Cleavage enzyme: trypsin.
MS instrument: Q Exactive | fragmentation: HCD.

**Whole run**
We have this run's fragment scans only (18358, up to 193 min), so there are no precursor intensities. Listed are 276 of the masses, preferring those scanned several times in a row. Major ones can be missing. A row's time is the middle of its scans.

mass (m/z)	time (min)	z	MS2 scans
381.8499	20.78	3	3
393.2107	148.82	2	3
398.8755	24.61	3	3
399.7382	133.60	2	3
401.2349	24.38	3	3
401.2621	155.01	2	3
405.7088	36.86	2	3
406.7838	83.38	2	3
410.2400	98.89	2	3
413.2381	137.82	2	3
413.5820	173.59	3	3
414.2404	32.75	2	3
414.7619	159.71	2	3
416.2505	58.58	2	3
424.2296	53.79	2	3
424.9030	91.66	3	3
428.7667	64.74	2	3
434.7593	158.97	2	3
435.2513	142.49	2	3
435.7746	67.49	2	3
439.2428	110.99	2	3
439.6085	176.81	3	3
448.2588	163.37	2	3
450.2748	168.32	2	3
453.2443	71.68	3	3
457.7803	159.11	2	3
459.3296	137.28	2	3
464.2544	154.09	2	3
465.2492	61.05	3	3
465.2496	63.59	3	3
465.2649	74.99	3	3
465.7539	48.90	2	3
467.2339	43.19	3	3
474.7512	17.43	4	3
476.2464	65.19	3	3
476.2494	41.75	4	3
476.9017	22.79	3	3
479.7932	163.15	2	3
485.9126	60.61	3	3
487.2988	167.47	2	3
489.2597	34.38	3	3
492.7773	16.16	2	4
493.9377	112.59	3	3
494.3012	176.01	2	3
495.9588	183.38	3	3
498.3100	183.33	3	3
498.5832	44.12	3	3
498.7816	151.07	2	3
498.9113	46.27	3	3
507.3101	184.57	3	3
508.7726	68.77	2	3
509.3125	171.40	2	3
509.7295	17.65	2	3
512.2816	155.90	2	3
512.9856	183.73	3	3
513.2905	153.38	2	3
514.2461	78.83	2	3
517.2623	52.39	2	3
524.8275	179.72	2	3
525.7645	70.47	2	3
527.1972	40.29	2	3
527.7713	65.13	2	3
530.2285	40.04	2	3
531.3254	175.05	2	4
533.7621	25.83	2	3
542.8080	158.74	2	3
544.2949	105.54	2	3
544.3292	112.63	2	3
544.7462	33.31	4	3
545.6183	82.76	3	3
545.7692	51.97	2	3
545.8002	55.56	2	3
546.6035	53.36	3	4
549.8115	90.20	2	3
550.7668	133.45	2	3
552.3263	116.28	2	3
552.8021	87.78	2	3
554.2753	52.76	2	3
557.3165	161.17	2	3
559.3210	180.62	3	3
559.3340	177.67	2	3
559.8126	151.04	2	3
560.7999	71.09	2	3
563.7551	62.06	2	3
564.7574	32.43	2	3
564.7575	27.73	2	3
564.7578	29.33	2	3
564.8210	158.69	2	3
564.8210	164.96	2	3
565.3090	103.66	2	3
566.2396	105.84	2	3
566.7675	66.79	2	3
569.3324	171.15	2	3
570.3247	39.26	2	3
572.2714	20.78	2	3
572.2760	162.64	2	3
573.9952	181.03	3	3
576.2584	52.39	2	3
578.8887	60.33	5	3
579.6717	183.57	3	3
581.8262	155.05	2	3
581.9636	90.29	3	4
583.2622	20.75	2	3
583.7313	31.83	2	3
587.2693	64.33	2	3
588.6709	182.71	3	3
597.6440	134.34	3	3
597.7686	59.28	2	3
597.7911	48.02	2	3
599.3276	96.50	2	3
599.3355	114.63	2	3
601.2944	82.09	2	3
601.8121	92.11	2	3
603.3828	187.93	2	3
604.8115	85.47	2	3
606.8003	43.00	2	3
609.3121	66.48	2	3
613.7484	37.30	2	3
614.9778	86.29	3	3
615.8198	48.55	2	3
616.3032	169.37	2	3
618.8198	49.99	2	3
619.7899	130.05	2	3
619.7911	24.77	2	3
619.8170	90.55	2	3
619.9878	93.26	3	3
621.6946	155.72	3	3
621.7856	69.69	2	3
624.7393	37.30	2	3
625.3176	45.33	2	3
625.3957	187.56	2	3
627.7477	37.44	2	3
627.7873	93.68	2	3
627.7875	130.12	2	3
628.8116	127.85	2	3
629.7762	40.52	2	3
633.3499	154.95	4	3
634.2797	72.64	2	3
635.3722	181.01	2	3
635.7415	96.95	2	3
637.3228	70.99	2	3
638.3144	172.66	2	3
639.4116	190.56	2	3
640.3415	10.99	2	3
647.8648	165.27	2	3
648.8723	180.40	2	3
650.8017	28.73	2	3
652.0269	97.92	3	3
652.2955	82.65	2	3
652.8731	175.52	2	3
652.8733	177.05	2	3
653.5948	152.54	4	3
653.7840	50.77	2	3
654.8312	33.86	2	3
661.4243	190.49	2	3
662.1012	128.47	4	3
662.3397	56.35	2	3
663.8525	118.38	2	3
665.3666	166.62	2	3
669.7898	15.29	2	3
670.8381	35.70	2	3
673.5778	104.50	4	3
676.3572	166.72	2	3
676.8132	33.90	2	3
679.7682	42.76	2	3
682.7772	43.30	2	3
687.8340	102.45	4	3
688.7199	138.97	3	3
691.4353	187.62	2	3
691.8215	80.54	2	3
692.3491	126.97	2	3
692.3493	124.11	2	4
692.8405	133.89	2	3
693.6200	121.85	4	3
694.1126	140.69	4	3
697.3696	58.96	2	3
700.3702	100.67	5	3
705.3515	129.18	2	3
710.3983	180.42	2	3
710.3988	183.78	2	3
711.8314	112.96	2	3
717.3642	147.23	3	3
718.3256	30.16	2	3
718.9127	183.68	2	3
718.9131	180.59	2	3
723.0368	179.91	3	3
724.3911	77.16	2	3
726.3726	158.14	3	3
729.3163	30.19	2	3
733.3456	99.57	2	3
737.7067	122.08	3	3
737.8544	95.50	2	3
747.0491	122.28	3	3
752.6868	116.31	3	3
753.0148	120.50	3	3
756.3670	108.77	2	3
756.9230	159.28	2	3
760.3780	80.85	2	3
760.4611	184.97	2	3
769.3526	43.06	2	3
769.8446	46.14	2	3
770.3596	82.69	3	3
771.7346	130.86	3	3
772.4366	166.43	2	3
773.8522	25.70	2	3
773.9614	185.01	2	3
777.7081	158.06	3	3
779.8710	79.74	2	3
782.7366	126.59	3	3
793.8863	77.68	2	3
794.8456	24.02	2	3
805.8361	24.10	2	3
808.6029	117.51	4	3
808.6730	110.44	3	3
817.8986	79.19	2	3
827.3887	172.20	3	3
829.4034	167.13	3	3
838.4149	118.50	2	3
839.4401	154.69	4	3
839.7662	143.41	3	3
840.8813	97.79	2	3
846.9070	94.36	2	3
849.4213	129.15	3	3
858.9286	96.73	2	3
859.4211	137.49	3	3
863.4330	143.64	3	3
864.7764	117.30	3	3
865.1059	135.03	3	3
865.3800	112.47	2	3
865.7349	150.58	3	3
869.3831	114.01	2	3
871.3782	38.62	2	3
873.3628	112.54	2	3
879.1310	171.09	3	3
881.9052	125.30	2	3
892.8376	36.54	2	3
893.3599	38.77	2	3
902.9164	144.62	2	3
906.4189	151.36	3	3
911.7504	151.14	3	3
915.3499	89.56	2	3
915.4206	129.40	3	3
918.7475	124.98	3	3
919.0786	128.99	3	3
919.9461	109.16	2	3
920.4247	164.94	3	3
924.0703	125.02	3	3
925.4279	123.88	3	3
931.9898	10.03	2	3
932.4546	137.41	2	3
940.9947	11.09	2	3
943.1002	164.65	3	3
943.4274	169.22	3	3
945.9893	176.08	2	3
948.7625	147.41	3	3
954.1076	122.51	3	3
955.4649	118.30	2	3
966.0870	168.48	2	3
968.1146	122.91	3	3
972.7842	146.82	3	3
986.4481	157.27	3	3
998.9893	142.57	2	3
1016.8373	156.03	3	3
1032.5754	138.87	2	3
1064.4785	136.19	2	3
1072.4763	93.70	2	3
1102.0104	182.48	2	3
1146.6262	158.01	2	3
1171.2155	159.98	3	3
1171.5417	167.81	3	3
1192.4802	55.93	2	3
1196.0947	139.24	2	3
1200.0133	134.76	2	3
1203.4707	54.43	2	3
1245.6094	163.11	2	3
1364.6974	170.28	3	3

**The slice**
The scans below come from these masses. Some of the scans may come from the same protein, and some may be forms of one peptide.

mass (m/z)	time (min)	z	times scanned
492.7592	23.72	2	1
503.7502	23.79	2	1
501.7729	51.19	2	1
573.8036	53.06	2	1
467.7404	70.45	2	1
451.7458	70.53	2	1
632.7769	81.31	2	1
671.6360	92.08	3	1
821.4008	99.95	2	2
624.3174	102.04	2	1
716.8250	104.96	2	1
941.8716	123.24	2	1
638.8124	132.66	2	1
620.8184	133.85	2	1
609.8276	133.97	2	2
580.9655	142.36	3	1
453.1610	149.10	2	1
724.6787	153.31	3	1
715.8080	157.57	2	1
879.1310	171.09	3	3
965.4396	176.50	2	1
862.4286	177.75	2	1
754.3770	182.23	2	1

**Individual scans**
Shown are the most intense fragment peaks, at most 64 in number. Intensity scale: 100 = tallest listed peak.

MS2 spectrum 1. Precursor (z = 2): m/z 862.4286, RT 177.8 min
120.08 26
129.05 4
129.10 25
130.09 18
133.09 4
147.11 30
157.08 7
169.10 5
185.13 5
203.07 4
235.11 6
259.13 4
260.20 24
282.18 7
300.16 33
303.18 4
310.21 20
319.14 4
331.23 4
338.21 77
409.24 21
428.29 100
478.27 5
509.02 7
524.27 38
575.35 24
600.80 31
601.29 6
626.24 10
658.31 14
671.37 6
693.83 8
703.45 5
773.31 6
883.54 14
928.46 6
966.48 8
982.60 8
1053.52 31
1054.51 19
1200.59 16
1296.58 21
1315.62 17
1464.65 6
Annotation:
120.08: immonium F
129.10: y1-H2O
130.09: y1-NH3
147.11: y1
169.10: int(PA)
185.13: int(LA)
235.11: int(FS)
260.20: y2
282.18: int(PAI)
300.16: int(LAD)
310.21: a3
331.23: y3
338.21: b3
409.24: b4
428.29: y4
524.27: b5
575.35: y5
600.80: y10++
658.31: y11++
693.83: y12++
703.45: y6
966.48: y8
1053.52: y9
1200.59: y10
1296.58: b11
1315.62: y11
1464.65: b13
Rank 1: [-17.0265]-QLLADFSC[+45.9877]NKFPAIK
Probability: 0.90

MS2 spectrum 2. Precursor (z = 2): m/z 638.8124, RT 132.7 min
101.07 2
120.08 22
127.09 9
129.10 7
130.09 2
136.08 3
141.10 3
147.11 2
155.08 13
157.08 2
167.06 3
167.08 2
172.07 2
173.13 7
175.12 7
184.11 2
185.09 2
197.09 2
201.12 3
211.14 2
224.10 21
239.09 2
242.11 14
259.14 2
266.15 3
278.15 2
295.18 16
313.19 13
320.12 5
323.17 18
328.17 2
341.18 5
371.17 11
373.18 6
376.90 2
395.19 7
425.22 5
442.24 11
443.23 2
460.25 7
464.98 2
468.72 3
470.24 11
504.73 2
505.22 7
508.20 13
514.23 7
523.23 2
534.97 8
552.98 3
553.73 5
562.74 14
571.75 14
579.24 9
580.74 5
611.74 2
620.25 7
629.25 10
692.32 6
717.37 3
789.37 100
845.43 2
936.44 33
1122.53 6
Annotation:
120.08: immonium F
127.09: a2
155.08: b2
167.08: int(PS-H2O)
175.12: y1
185.09: int(PS)
211.14: int(PL)
224.10: b3-H2O
242.11: b3
313.19: a4
323.17: b4-H2O
341.18: b4
395.19: y7++
468.72: y8++
470.24: b5-H2O
508.20: y4
579.24: y5
692.32: y6
789.37: y7
936.44: y8
Rank 1: GPSVFPLAPC[+45.9877]SR
Probability: 0.90

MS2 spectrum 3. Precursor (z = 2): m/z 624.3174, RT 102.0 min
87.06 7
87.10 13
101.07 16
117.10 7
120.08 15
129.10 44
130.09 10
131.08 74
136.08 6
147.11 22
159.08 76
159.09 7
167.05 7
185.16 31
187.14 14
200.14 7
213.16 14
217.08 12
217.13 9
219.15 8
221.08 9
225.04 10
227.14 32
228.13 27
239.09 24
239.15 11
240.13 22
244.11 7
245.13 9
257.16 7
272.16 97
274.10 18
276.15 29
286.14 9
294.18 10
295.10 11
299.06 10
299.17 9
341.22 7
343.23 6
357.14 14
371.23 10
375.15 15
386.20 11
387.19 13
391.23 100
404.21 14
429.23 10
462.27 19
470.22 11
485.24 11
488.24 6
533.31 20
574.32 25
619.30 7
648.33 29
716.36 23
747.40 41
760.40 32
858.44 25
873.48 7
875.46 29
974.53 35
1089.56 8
Annotation:
101.07: immonium Q
131.08: a2
159.08: b2
159.09: immonium W
274.10: b3
276.15: y2
299.17: int(GIQ)
357.14: b4-H2O
375.15: b4
386.20: y3-H2O
387.19: y3-NH3
404.21: y3
470.22: b5-H2O
488.24: b5
574.32: y5
760.40: y6
873.48: y7
974.53: y8
1089.56: y9
Rank 1: SADTLWGIQKE
Probability: 0.99

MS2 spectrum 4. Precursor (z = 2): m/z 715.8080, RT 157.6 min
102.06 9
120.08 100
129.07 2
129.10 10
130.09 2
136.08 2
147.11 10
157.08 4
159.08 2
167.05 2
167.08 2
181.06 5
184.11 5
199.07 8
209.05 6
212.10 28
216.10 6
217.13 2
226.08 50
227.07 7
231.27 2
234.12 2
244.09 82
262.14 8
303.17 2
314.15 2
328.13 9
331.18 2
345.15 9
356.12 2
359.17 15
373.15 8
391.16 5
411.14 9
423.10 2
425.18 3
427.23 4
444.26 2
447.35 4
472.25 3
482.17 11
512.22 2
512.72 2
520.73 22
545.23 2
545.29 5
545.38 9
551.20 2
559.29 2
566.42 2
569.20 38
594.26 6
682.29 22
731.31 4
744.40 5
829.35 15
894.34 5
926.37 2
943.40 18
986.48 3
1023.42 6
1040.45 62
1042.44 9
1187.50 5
Annotation:
102.06: a1
120.08: immonium F
129.10: y1-H2O
130.09: y1-NH3
147.11: y1
159.08: int(SA)
184.11: int(PN-CO)
212.10: int(PN)
216.10: a2
226.08: b2-H2O
227.07: b2-NH3
244.09: b2
262.14: y2
359.17: int(NFP)
373.15: b3-H2O
391.16: b3
411.14: y3
423.10: int(SAC[+45.9877]D)
472.25: int(PNFL)
482.17: y4
512.22: y9-NH3++
512.72: y9-NH3++ isotope
520.73: y9++
551.20: y5-H2O
559.29: int(PNFLS)
569.20: y5
594.26: y10++
682.29: y6
731.31: b6-H2O
829.35: y7
926.37: y8-NH3
943.40: y8
1023.42: y9-NH3
1040.45: y9
1187.50: y10
Rank 1: ENFPNFLSAC[+45.9877]DK
Probability: 0.90

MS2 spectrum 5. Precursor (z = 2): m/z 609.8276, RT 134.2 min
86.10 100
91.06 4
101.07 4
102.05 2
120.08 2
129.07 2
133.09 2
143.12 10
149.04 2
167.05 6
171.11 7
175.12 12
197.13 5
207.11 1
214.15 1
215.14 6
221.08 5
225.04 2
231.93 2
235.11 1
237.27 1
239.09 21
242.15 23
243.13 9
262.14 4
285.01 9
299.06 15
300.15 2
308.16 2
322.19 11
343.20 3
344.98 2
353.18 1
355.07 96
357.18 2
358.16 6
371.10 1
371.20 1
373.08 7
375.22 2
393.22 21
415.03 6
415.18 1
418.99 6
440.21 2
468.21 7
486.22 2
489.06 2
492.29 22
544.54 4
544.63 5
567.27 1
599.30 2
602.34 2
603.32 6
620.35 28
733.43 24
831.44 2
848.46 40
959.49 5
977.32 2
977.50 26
Annotation:
86.10: immonium L/I
101.07: a2
102.05: immonium E
120.08: immonium F
129.07: b2
143.12: int(GL-CO)
171.11: int(GL)
175.12: y1
214.15: a3
215.14: int(LE-CO)
242.15: b3
243.13: int(LE)
300.15: int(GLE)
322.19: y2
343.20: a4
353.18: b4-H2O
357.18: int(DLQ)
358.16: int(LED)
371.20: b4
393.22: y3
415.18: int(GLED)
468.21: b5-H2O
486.22: b5
492.29: y4
599.30: b6
603.32: y5-NH3
620.35: y5
733.43: y6
831.44: y7-NH3
848.46: y7
959.49: y8-H2O
977.50: y8
Rank 1: AGLEDLQVAFR
Probability: 0.99

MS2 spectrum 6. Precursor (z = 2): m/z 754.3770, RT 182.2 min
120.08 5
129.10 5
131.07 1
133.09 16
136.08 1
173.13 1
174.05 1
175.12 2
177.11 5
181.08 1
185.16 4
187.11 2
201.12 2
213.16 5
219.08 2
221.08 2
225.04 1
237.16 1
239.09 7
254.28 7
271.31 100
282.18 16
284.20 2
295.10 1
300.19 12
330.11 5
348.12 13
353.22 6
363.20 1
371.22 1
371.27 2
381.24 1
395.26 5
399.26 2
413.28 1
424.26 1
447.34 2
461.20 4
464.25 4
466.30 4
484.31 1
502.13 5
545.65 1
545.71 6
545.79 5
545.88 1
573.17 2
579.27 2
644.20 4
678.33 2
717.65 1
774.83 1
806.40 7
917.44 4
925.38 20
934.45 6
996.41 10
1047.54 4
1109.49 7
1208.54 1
Annotation:
129.10: y1-H2O
187.11: b2
282.18: b3-H2O
284.20: int(VLA)
300.19: b3
353.22: int(LAPA)
371.27: a4
381.24: b4-H2O
399.26: b4
413.28: int(SLVL)
424.26: int(PALAA)
502.13: y4
573.17: y5
644.20: y6
925.38: y9
996.41: y10
1109.49: y11
1208.54: y12
Rank 1: VSLVLAPALAAC[+45.9877]GC[+45.9877]K
Probability: 0.90

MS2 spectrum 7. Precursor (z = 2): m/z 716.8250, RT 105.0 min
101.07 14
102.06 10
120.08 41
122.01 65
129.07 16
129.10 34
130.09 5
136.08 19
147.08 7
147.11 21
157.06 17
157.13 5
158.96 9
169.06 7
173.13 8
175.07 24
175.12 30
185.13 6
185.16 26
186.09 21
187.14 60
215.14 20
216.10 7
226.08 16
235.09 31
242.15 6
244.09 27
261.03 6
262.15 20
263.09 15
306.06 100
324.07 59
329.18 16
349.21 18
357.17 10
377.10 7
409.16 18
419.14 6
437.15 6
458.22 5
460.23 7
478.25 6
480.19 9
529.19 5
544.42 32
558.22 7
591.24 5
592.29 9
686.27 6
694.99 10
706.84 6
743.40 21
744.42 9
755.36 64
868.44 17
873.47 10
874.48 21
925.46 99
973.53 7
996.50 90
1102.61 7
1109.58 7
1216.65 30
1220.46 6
Annotation:
101.07: int(AG-CO)
102.06: immonium E
129.07: int(AG)
129.10: y1-H2O
130.09: y1-NH3
136.08: immonium Y
147.08: a2
147.11: y1
157.06: b2-H2O
157.13: int(IA-CO)
175.07: b2
185.13: int(IA)
216.10: int(NE-CO)
226.08: int(NE-H2O)
235.09: int(C[+45.9877]I-CO)
242.15: int(IAG)
244.09: int(NE)
263.09: int(C[+45.9877]I)
306.06: b3-H2O
324.07: b3
349.21: y3
409.16: a4
419.14: b4-H2O
437.15: b4
460.23: y4-H2O
478.25: y4
592.29: y5
755.36: y6
868.44: y7
925.46: y8
996.50: y9
1109.58: y10
Rank 1: SSC[+45.9877]IAGIYNETTK
Probability: 0.90

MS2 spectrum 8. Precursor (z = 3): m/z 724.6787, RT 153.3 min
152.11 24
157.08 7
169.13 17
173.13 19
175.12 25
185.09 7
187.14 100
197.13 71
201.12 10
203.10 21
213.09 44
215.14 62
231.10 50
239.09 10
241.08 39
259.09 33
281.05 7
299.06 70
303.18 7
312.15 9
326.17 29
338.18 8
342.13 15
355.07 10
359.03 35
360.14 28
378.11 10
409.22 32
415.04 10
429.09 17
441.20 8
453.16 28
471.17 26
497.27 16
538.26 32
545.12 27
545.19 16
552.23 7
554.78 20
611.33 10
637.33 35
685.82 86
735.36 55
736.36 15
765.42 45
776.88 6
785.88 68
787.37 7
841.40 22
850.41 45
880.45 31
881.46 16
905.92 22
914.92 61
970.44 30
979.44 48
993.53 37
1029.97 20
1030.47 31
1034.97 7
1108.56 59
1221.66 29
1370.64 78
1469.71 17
Annotation:
173.13: int(TV-CO)
175.12: y1
187.14: a2
197.13: b2-H2O
201.12: int(TV)
203.10: int(TE-CO)
213.09: int(TE-H2O)
215.14: b2
231.10: int(TE)
241.08: int(EE-H2O)
259.09: int(EE)
326.17: b3-H2O
338.18: y2
342.13: int(TEE-H2O)
360.14: int(TEE)
378.11: int(C[+45.9877]LD)
409.22: y3
497.27: y8++
538.26: y4
554.78: y9++
611.33: y10++
637.33: y5
685.82: y11++
735.36: y12++
765.42: y6
776.88: y13-H2O++
785.88: y13++
841.40: y14-H2O++
850.41: y14++
880.45: y7
905.92: y15-H2O++
914.92: y15++
970.44: y16-H2O++
979.44: y16++
993.53: y8
1029.97: y17++
1030.47: y17++ isotope
1108.56: y9
1221.66: y10
1370.64: y11
1469.71: y12
Rank 1: LTEEETVC[+45.9877]LDLDKVEAYR
Probability: 0.90

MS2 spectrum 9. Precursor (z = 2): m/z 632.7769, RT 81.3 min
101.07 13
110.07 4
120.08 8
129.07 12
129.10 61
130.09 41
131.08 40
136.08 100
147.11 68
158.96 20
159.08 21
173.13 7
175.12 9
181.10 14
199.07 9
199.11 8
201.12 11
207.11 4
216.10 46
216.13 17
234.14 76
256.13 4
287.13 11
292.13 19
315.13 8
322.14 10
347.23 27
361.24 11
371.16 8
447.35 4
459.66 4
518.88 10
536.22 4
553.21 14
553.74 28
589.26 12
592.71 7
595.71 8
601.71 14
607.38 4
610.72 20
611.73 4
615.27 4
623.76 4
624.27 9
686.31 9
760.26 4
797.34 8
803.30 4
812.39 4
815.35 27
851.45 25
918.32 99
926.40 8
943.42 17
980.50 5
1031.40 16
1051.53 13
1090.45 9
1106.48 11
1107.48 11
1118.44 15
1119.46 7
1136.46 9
Annotation:
101.07: immonium Q
129.10: y1-H2O
130.09: y1-NH3
131.08: a2
136.08: immonium Y
147.11: y1
159.08: b2
173.13: int(IS-CO)
201.12: int(IS)
216.13: y2-H2O
234.14: y2
292.13: int(YQ)
322.14: b3
347.23: y3
553.74: y9++
589.26: y10++
615.27: y5
624.27: parent-NH3++
686.31: y6
797.34: y7-H2O
815.35: y7
918.32: b8
926.40: y8-NH3
943.42: y8
1031.40: b9
1090.45: a10
1106.48: y9
1107.48: y9 isotope
1118.44: b10
Rank 1: SAYQEAMDISK plus a sodium ion in place of a proton (+21.982 Da), site not determined
Probability: 0.90

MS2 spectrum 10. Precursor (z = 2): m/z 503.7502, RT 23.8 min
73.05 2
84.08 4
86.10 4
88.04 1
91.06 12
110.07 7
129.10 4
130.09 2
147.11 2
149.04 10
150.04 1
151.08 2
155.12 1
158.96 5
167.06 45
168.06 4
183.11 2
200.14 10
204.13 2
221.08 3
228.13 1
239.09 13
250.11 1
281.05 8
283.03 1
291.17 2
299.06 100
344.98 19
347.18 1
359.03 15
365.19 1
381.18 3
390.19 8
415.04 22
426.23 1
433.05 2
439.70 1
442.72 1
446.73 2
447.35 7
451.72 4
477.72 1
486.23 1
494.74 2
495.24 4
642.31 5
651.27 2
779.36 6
Annotation:
84.08: immonium K-NH3
86.10: immonium L/I
110.07: immonium H
129.10: y1-H2O
130.09: y1-NH3
147.11: y1
200.14: a2
204.13: y2
228.13: b2
291.17: y3
347.18: b3-H2O
365.19: b3
381.18: y7-H2O++
390.19: y7++
446.73: y8++
494.74: parent-H2O++
495.24: parent-NH3++
642.31: y6
779.36: y7
Rank 1: NLHSEISGK and a sodium ion in place of a proton (+21.982 Da), position not fixed by the fragments
Probability: 0.75

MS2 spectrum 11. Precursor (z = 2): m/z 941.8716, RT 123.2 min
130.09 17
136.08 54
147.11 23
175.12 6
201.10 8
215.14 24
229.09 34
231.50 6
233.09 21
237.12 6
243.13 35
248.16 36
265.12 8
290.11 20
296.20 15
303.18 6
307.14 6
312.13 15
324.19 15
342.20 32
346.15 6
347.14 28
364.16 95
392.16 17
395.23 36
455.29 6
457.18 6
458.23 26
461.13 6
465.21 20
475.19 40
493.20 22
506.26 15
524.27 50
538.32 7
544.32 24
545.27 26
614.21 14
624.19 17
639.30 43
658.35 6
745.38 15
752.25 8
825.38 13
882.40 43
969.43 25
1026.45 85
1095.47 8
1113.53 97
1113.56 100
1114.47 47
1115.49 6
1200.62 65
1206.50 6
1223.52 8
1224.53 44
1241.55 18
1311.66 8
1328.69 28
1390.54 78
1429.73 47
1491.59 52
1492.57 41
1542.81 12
Annotation:
130.09: y1-NH3
136.08: immonium Y
147.11: y1
201.10: a4
229.09: b4
237.12: int(YT-CO)
248.16: y2
265.12: int(YT)
364.16: a5
392.16: b5
395.23: y3
465.21: a6
475.19: b6-H2O
493.20: b6
506.26: y4-H2O
524.27: y4
624.19: b7-H2O
639.30: y5
752.25: b8-H2O
825.38: y6
882.40: y7
969.43: y8
1026.45: y9
1095.47: y10-H2O
1223.52: y11-H2O
1224.53: y11-NH3
1241.55: y11
1390.54: y12
1491.59: y13
Rank 1: GGGGYTC[+45.9877]QSGSGWDEFTK
Probability: 0.90

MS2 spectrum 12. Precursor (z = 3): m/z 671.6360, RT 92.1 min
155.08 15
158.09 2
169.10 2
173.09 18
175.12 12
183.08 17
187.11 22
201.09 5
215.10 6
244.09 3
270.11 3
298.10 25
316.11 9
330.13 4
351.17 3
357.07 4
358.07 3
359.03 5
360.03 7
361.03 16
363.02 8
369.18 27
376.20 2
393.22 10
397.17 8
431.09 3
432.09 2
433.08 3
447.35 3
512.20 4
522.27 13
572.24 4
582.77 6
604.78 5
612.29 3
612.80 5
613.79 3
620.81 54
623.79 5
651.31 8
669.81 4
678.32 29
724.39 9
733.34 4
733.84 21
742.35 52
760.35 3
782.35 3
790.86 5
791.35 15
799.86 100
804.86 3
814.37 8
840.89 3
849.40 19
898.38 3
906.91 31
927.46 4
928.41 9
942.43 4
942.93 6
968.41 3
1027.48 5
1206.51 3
Annotation:
158.09: y1-NH3
173.09: a2
175.12: y1
183.08: b2-H2O
187.11: int(DV-CO)
201.09: b2
215.10: int(DV)
244.09: int(DQ)
298.10: b3-H2O
316.11: b3
330.13: int(DVD)
376.20: y3-NH3
393.22: y3
397.17: b4-H2O
512.20: b5-H2O
522.27: y4
612.29: y10-NH3++
620.81: y10++
651.31: y5
669.81: y11-NH3++
678.32: y11++
733.34: y12-H2O++
733.84: y12-NH3++
742.35: y12++
790.86: y13-H2O++
791.35: y13-NH3++
799.86: y13++
814.37: y6
840.89: y14-NH3++
849.40: y14++
906.91: y15++
928.41: y7
942.43: y16++
942.93: y16++ isotope
968.41: b9-H2O
1027.48: y8
Rank 1: EADVDQDGRVNYEEFAR
Probability: 0.99

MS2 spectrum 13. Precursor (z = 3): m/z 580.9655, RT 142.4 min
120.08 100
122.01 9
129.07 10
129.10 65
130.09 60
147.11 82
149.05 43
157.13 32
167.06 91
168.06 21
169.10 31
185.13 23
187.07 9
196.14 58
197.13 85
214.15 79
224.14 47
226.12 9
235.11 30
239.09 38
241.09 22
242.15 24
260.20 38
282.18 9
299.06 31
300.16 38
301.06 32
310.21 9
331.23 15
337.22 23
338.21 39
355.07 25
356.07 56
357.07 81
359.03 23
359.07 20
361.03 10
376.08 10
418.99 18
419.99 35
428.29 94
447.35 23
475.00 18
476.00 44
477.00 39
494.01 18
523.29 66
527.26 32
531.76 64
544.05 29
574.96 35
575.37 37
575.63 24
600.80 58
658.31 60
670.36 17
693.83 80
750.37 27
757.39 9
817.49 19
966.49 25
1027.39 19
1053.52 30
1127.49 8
Against scan 1, this peptide measures about 17.03 Da heavier. The peaks in common include scan 1's y2, y3, y4, y8, y9, y10++, y11++ and y12++.
Annotation:
120.08: immonium F
129.10: y1-H2O
130.09: y1-NH3
147.11: y1
157.13: int(LA-CO)
169.10: int(PA)
185.13: int(LA)
187.07: int(AD)
214.15: a2
224.14: b2-H2O
235.11: int(FS)
242.15: b2
260.20: y2
282.18: int(PAI)
300.16: int(LAD)
331.23: y3
337.22: b3-H2O
338.21: b3-NH3
428.29: y4
523.29: b5-H2O
527.26: y9++
574.96: parent-H2O+++
600.80: y10++
658.31: y11++
670.36: b6-H2O
693.83: y12++
750.37: y13++
757.39: b7-H2O
817.49: y7
966.49: y8
1053.52: y9
Rank 1: QLLADFSC[+45.9877]NKFPAIK
Probability: 0.90

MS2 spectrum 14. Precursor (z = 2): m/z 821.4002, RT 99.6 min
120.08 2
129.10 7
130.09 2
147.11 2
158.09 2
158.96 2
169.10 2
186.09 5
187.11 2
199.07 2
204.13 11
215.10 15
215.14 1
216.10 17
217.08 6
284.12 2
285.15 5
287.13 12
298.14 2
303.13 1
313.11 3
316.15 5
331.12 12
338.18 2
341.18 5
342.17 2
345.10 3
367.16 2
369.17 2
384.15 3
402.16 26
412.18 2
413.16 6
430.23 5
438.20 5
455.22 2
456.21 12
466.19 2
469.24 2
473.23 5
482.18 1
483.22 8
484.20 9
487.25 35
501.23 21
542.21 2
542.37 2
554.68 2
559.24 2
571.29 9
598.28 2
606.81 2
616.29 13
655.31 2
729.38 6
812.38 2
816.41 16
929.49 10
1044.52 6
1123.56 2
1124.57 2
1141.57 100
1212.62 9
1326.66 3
Annotation:
129.10: y1-H2O
130.09: y1-NH3
147.11: y1
158.09: int(NA-CO)
169.10: int(AP)
186.09: int(NA)
187.11: a2
199.07: int(DT-H2O)
204.13: y2
215.10: b2
216.10: int(TN)
217.08: int(DT)
284.12: int(APD)
287.13: int(TNA)
298.14: b3-H2O
313.11: int(DTN-H2O)
316.15: b3
331.12: int(DTN)
402.16: int(DTNA)
412.18: b4-H2O
413.16: b4-NH3
430.23: y4
469.24: y5-H2O
473.23: a5
483.22: b5-H2O
484.20: b5-NH3
487.25: y5
501.23: b5
571.29: y11++
598.28: b6
606.81: y12++
616.29: y6
655.31: y13-NH3++
729.38: y7
816.41: y8
929.49: y9
1044.52: y10
1123.56: y11-H2O
1124.57: y11-H2O isotope
1141.57: y11
1212.62: y12
1326.66: y13
Rank 1: VDTNAPDLSLEGPEGK
Probability: 0.99

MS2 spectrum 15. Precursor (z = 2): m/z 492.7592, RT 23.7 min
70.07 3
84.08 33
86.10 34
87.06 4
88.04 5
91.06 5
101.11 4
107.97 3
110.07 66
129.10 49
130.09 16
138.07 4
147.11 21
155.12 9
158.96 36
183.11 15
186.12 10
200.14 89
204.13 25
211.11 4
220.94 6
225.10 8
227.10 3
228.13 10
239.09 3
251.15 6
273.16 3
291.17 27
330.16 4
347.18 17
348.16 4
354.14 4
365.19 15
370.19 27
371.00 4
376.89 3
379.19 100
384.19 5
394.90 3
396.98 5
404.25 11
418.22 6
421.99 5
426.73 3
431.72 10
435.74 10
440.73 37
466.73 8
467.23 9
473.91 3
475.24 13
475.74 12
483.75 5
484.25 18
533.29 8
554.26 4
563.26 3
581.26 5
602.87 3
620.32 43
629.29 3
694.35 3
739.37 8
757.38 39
Annotation:
84.08: immonium K-NH3
86.10: immonium L/I
87.06: a1
101.11: immonium K
110.07: immonium H
129.10: y1-H2O
130.09: y1-NH3
147.11: y1
186.12: y2-H2O
200.14: a2
204.13: y2
211.11: b2-NH3
225.10: int(HS)
228.13: b2
251.15: int(LH)
273.16: y3-H2O
291.17: y3
347.18: b3-H2O
348.16: b3-NH3
354.14: int(HSE)
365.19: b3
370.19: y7-H2O++
379.19: y7++
404.25: y4
426.73: y8-H2O++
435.74: y8++
467.23: int(LHSE)
483.75: parent-H2O++
484.25: parent-NH3++
533.29: y5
563.26: b5-H2O
581.26: b5
620.32: y6
694.35: b6
739.37: y7-H2O
757.38: y7
Rank 1: NLHSEISGK
Probability: 0.99

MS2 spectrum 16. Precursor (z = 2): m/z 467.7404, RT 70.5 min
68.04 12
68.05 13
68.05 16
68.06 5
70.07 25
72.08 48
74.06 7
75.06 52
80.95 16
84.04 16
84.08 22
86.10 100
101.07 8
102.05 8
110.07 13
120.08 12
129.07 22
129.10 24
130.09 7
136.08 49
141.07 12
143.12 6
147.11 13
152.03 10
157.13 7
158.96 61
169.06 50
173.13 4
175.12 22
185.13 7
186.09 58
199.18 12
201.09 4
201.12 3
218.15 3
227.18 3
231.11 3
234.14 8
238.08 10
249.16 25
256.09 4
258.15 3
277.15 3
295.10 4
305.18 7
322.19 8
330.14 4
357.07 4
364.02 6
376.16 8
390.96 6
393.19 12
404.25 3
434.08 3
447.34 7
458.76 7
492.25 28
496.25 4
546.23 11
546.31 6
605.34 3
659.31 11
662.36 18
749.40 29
Annotation:
72.08: immonium V
84.04: immonium Q-NH3
86.10: immonium L/I
101.07: immonium Q
169.06: b2-NH3
175.12: y1
186.09: b2
256.09: b3-NH3
258.15: int(SGL)
330.14: b4
376.16: y2-NH3
393.19: y2
492.25: y3
605.34: y4
662.36: y5
749.40: y6
Rank 1: GQSGLVW[Dioxidation]R
Probability: 0.90

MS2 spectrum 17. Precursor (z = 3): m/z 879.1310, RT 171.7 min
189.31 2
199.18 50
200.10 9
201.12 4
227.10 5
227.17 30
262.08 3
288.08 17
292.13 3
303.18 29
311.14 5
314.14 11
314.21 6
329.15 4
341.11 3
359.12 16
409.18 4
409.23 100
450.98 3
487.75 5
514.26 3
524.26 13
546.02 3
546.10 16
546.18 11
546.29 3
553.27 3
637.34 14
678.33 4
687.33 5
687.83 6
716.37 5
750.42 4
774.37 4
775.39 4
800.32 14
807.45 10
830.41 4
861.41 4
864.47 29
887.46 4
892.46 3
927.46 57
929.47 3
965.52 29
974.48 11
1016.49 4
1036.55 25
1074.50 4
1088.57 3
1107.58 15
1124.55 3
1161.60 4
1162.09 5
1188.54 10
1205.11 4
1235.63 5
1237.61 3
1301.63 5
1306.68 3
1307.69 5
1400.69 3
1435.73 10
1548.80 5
Annotation:
199.18: a2
200.10: int(AQ)
201.12: int(IS)
227.10: int(PE)
227.17: b2
311.14: int(EAQ-H2O)
314.14: int(SPE)
314.21: b3
329.15: int(EAQ)
409.23: y3
524.26: y4
637.34: y5
750.42: y6
807.45: y7
864.47: y8
965.52: y9
974.48: b9
1036.55: y10
1107.58: y11
1161.60: y22++
1205.11: y23++
1235.63: y12
1306.68: y13
1307.69: y13 isotope
1435.73: y14
1548.80: y15
Rank 1: LISPESTVM[Oxidation]LLEAQAATGGIIDPHR
Probability: 0.99

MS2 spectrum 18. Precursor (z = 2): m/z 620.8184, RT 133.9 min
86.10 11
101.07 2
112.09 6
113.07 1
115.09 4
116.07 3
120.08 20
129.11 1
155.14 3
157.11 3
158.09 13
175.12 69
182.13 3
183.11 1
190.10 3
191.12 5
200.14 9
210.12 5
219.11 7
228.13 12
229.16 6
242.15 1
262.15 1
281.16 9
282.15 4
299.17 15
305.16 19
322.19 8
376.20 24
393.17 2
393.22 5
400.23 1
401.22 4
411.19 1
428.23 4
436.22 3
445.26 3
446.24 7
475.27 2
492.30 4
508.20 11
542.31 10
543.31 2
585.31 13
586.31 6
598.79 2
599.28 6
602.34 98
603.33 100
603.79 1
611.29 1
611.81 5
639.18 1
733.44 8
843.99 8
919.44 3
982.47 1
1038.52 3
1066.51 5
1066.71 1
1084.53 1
Relative to scan 5, this peptide measures about 21.98 Da heavier. Recurring here: that scan's b3, y1, y2, y3, y4 and y6. Shifted by that mass: scan 5's b4 to 393.17, b5 to 508.20.
Annotation:
86.10: immonium L/I
101.07: a2
112.09: immonium R-NH3
120.08: immonium F
129.11: immonium R
157.11: y1-H2O
158.09: y1-NH3
175.12: y1
191.12: int(AF-CO)
200.14: int(QV-CO)
219.11: int(AF)
228.13: int(QV)
242.15: b3
299.17: int(QVA)
305.16: y2-NH3
322.19: y2
376.20: y3-NH3
393.17: b4
393.22: y3
446.24: int(QVAF)
475.27: y4-NH3
492.30: y4
508.20: b5
603.33: y5-NH3
611.81: parent-H2O++
733.44: y6
919.44: b9
982.47: y8-NH3
1038.52: a10
1066.51: b10
Rank 1: AGLEDLQVAFR and a sodium ion in place of a proton (+21.982 Da), position not fixed by the fragments
Probability: 0.90

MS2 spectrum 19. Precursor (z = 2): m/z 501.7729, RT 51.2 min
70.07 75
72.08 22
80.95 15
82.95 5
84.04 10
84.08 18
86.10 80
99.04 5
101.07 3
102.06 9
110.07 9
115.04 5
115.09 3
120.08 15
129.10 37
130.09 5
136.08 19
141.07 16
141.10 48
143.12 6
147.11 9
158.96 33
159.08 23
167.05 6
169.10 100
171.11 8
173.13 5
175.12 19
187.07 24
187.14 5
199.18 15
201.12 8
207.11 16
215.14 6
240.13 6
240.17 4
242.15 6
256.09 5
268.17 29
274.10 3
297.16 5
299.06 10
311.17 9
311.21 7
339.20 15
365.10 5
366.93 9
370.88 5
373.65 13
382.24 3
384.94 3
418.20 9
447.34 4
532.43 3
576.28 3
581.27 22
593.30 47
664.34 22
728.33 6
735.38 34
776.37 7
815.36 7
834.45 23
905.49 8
Annotation:
70.07: immonium P
72.08: immonium V
136.08: immonium Y
141.10: a2
143.12: int(AV-CO)
169.10: b2
171.11: int(AV)
175.12: y1
240.13: int(AAP)
240.17: a3
242.15: int(AVA)
268.17: b3
297.16: y5++
311.17: int(AAPA)
311.21: a4
339.20: b4
576.28: y5-NH3
593.30: y5
664.34: y6
735.38: y7
834.45: y8
905.49: y9
Rank 1: PAVAAPAYSR
Probability: 0.99

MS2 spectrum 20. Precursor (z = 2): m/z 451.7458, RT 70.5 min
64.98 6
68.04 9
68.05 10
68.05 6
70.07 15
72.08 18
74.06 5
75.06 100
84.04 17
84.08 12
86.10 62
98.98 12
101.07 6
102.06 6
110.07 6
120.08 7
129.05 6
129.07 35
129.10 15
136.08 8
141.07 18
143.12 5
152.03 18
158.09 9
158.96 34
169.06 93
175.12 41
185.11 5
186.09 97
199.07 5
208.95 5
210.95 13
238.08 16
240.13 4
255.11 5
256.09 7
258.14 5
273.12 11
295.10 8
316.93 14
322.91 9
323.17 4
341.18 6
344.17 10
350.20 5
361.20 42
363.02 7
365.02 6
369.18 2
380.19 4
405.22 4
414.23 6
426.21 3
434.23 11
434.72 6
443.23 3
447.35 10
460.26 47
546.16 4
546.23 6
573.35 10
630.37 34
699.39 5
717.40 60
Compared with scan 16, the neutral mass is about 31.99 Da lighter. Shared peaks include scan 16's b2 and y1. Moved by the same mass: scan 16's y2 to 361.20, y3 to 460.26, y4 to 573.35, y5 to 630.37, y6 to 717.40.
Annotation:
72.08: immonium V
84.04: immonium Q-NH3
86.10: immonium L/I
101.07: immonium Q
158.09: a2
169.06: b2-NH3
175.12: y1
186.09: b2
240.13: int(SGL-H2O)
255.11: b3-H2O
256.09: b3-NH3
258.14: int(SGL)
273.12: b3
344.17: y2-NH3
350.20: y6-H2O++
361.20: y2
414.23: y7-H2O++
460.26: y3
573.35: y4
630.37: y5
699.39: y6-H2O
717.40: y6
Rank 1: GQSGLVWR
Probability: 0.99

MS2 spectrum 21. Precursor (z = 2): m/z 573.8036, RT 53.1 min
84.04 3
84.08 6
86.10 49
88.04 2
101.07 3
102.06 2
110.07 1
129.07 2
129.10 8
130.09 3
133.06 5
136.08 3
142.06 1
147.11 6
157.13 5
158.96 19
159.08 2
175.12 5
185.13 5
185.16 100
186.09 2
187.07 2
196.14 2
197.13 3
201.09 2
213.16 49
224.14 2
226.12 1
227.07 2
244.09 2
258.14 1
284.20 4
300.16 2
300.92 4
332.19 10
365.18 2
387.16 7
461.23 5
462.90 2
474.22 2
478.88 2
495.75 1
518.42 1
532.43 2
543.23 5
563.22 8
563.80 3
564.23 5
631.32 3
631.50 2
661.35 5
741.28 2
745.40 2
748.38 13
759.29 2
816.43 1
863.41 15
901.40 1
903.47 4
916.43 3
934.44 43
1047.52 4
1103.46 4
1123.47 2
Annotation:
84.04: immonium E-H2O
84.08: immonium K-NH3
86.10: immonium L/I
88.04: immonium D
101.07: immonium Q
102.06: immonium E
129.10: y1-H2O
130.09: y1-NH3
147.11: y1
157.13: int(LA-CO)
159.08: int(AD-CO)
185.13: int(LA)
185.16: a2
186.09: int(GQ)
187.07: int(AD)
213.16: b2
258.14: y2-NH3
284.20: b3
300.16: int(LAD)
332.19: y3
461.23: y4
661.35: y6
748.38: y7
863.41: y8
916.43: y9-H2O
934.44: y9
1047.52: y10
Rank 1: VLADSSLEGQK
Probability: 0.99

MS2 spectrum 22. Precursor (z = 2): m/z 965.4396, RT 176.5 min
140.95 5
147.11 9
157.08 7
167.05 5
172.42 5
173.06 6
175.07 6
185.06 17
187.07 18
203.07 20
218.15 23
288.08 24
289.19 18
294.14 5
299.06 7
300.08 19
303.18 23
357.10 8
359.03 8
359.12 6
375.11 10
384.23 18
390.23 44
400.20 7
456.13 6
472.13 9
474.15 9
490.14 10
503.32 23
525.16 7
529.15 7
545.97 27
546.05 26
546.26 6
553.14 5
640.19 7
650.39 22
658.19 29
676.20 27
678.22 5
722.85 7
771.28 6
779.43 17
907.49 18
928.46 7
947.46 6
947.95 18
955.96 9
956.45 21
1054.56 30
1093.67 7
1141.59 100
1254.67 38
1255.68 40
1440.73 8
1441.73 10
Annotation:
147.11: y1
173.06: int(DG)
175.07: a2
185.06: b2-H2O
187.07: int(GE)
203.07: b2
218.15: y2
288.08: int(DGD)
289.19: y3
300.08: b3-H2O
357.10: b4-H2O
359.12: int(GDGE)
375.11: b4
390.23: y4
472.13: b5-H2O
490.14: b5
503.32: y5
529.15: b6-H2O
650.39: y6
658.19: b7-H2O
676.20: b7
771.28: b8-H2O
779.43: y7
907.49: y8
1054.56: y9
1141.59: y10
1254.67: y11
1255.68: y11 isotope
1440.73: y13
1441.73: y13 isotope
Rank 1: DSDGDGEISFQEFLTAAK
Probability: 0.99

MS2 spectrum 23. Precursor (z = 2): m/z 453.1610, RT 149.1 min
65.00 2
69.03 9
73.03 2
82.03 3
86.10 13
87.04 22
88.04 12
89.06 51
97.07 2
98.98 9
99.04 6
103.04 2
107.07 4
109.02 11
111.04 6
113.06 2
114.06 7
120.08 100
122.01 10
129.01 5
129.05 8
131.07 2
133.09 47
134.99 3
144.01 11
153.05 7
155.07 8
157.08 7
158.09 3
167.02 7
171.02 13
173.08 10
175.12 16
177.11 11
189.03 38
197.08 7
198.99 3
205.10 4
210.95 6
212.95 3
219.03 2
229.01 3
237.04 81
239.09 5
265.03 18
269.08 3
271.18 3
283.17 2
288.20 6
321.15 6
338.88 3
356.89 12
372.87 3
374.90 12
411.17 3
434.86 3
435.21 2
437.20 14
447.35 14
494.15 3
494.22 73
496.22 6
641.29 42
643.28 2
Annotation:
86.10: immonium L/I
88.04: a1
120.08: immonium F
158.09: y1-NH3
175.12: y1
205.10: int(FG)
237.04: a2
265.03: b2
271.18: y2-NH3
288.20: y2
321.15: y5++
437.20: y3
494.22: y4
641.29: y5
Rank 1: DC[+45.9877]FGC[+45.9877]LR
Probability: 0.90

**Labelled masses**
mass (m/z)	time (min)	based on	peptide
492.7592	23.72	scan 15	NLHSEISGK
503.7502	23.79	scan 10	NLHSEISGK + a sodium ion in place of a proton (+21.982 Da) (site open) (uncertain)
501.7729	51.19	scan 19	PAVAAPAYSR
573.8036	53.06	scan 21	VLADSSLEGQK
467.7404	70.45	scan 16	GQSGLVW[Dioxidation]R
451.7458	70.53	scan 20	GQSGLVWR
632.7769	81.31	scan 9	SAYQEAMDISK with a sodium ion in place of a proton (+21.982 Da) (unlocalised)
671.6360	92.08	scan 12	EADVDQDGRVNYEEFAR
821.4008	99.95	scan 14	VDTNAPDLSLEGPEGK
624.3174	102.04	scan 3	SADTLWGIQKE
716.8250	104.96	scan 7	SSC[+45.9877]IAGIYNETTK
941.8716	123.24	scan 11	GGGGYTC[+45.9877]QSGSGWDEFTK
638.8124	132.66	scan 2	GPSVFPLAPC[+45.9877]SR
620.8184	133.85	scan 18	AGLEDLQVAFR plus a sodium ion in place of a proton (+21.982 Da), site not determined
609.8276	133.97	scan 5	AGLEDLQVAFR
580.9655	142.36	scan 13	QLLADFSC[+45.9877]NKFPAIK
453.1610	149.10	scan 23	DC[+45.9877]FGC[+45.9877]LR
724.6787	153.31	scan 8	LTEEETVC[+45.9877]LDLDKVEAYR
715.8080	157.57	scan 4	ENFPNFLSAC[+45.9877]DK
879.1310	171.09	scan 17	LISPESTVM[Oxidation]LLEAQAATGGIIDPHR
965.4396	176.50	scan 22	DSDGDGEISFQEFLTAAK
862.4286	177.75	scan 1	[-17.0265]-QLLADFSC[+45.9877]NKFPAIK
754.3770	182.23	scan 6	VSLVLAPALAAC[+45.9877]GC[+45.9877]K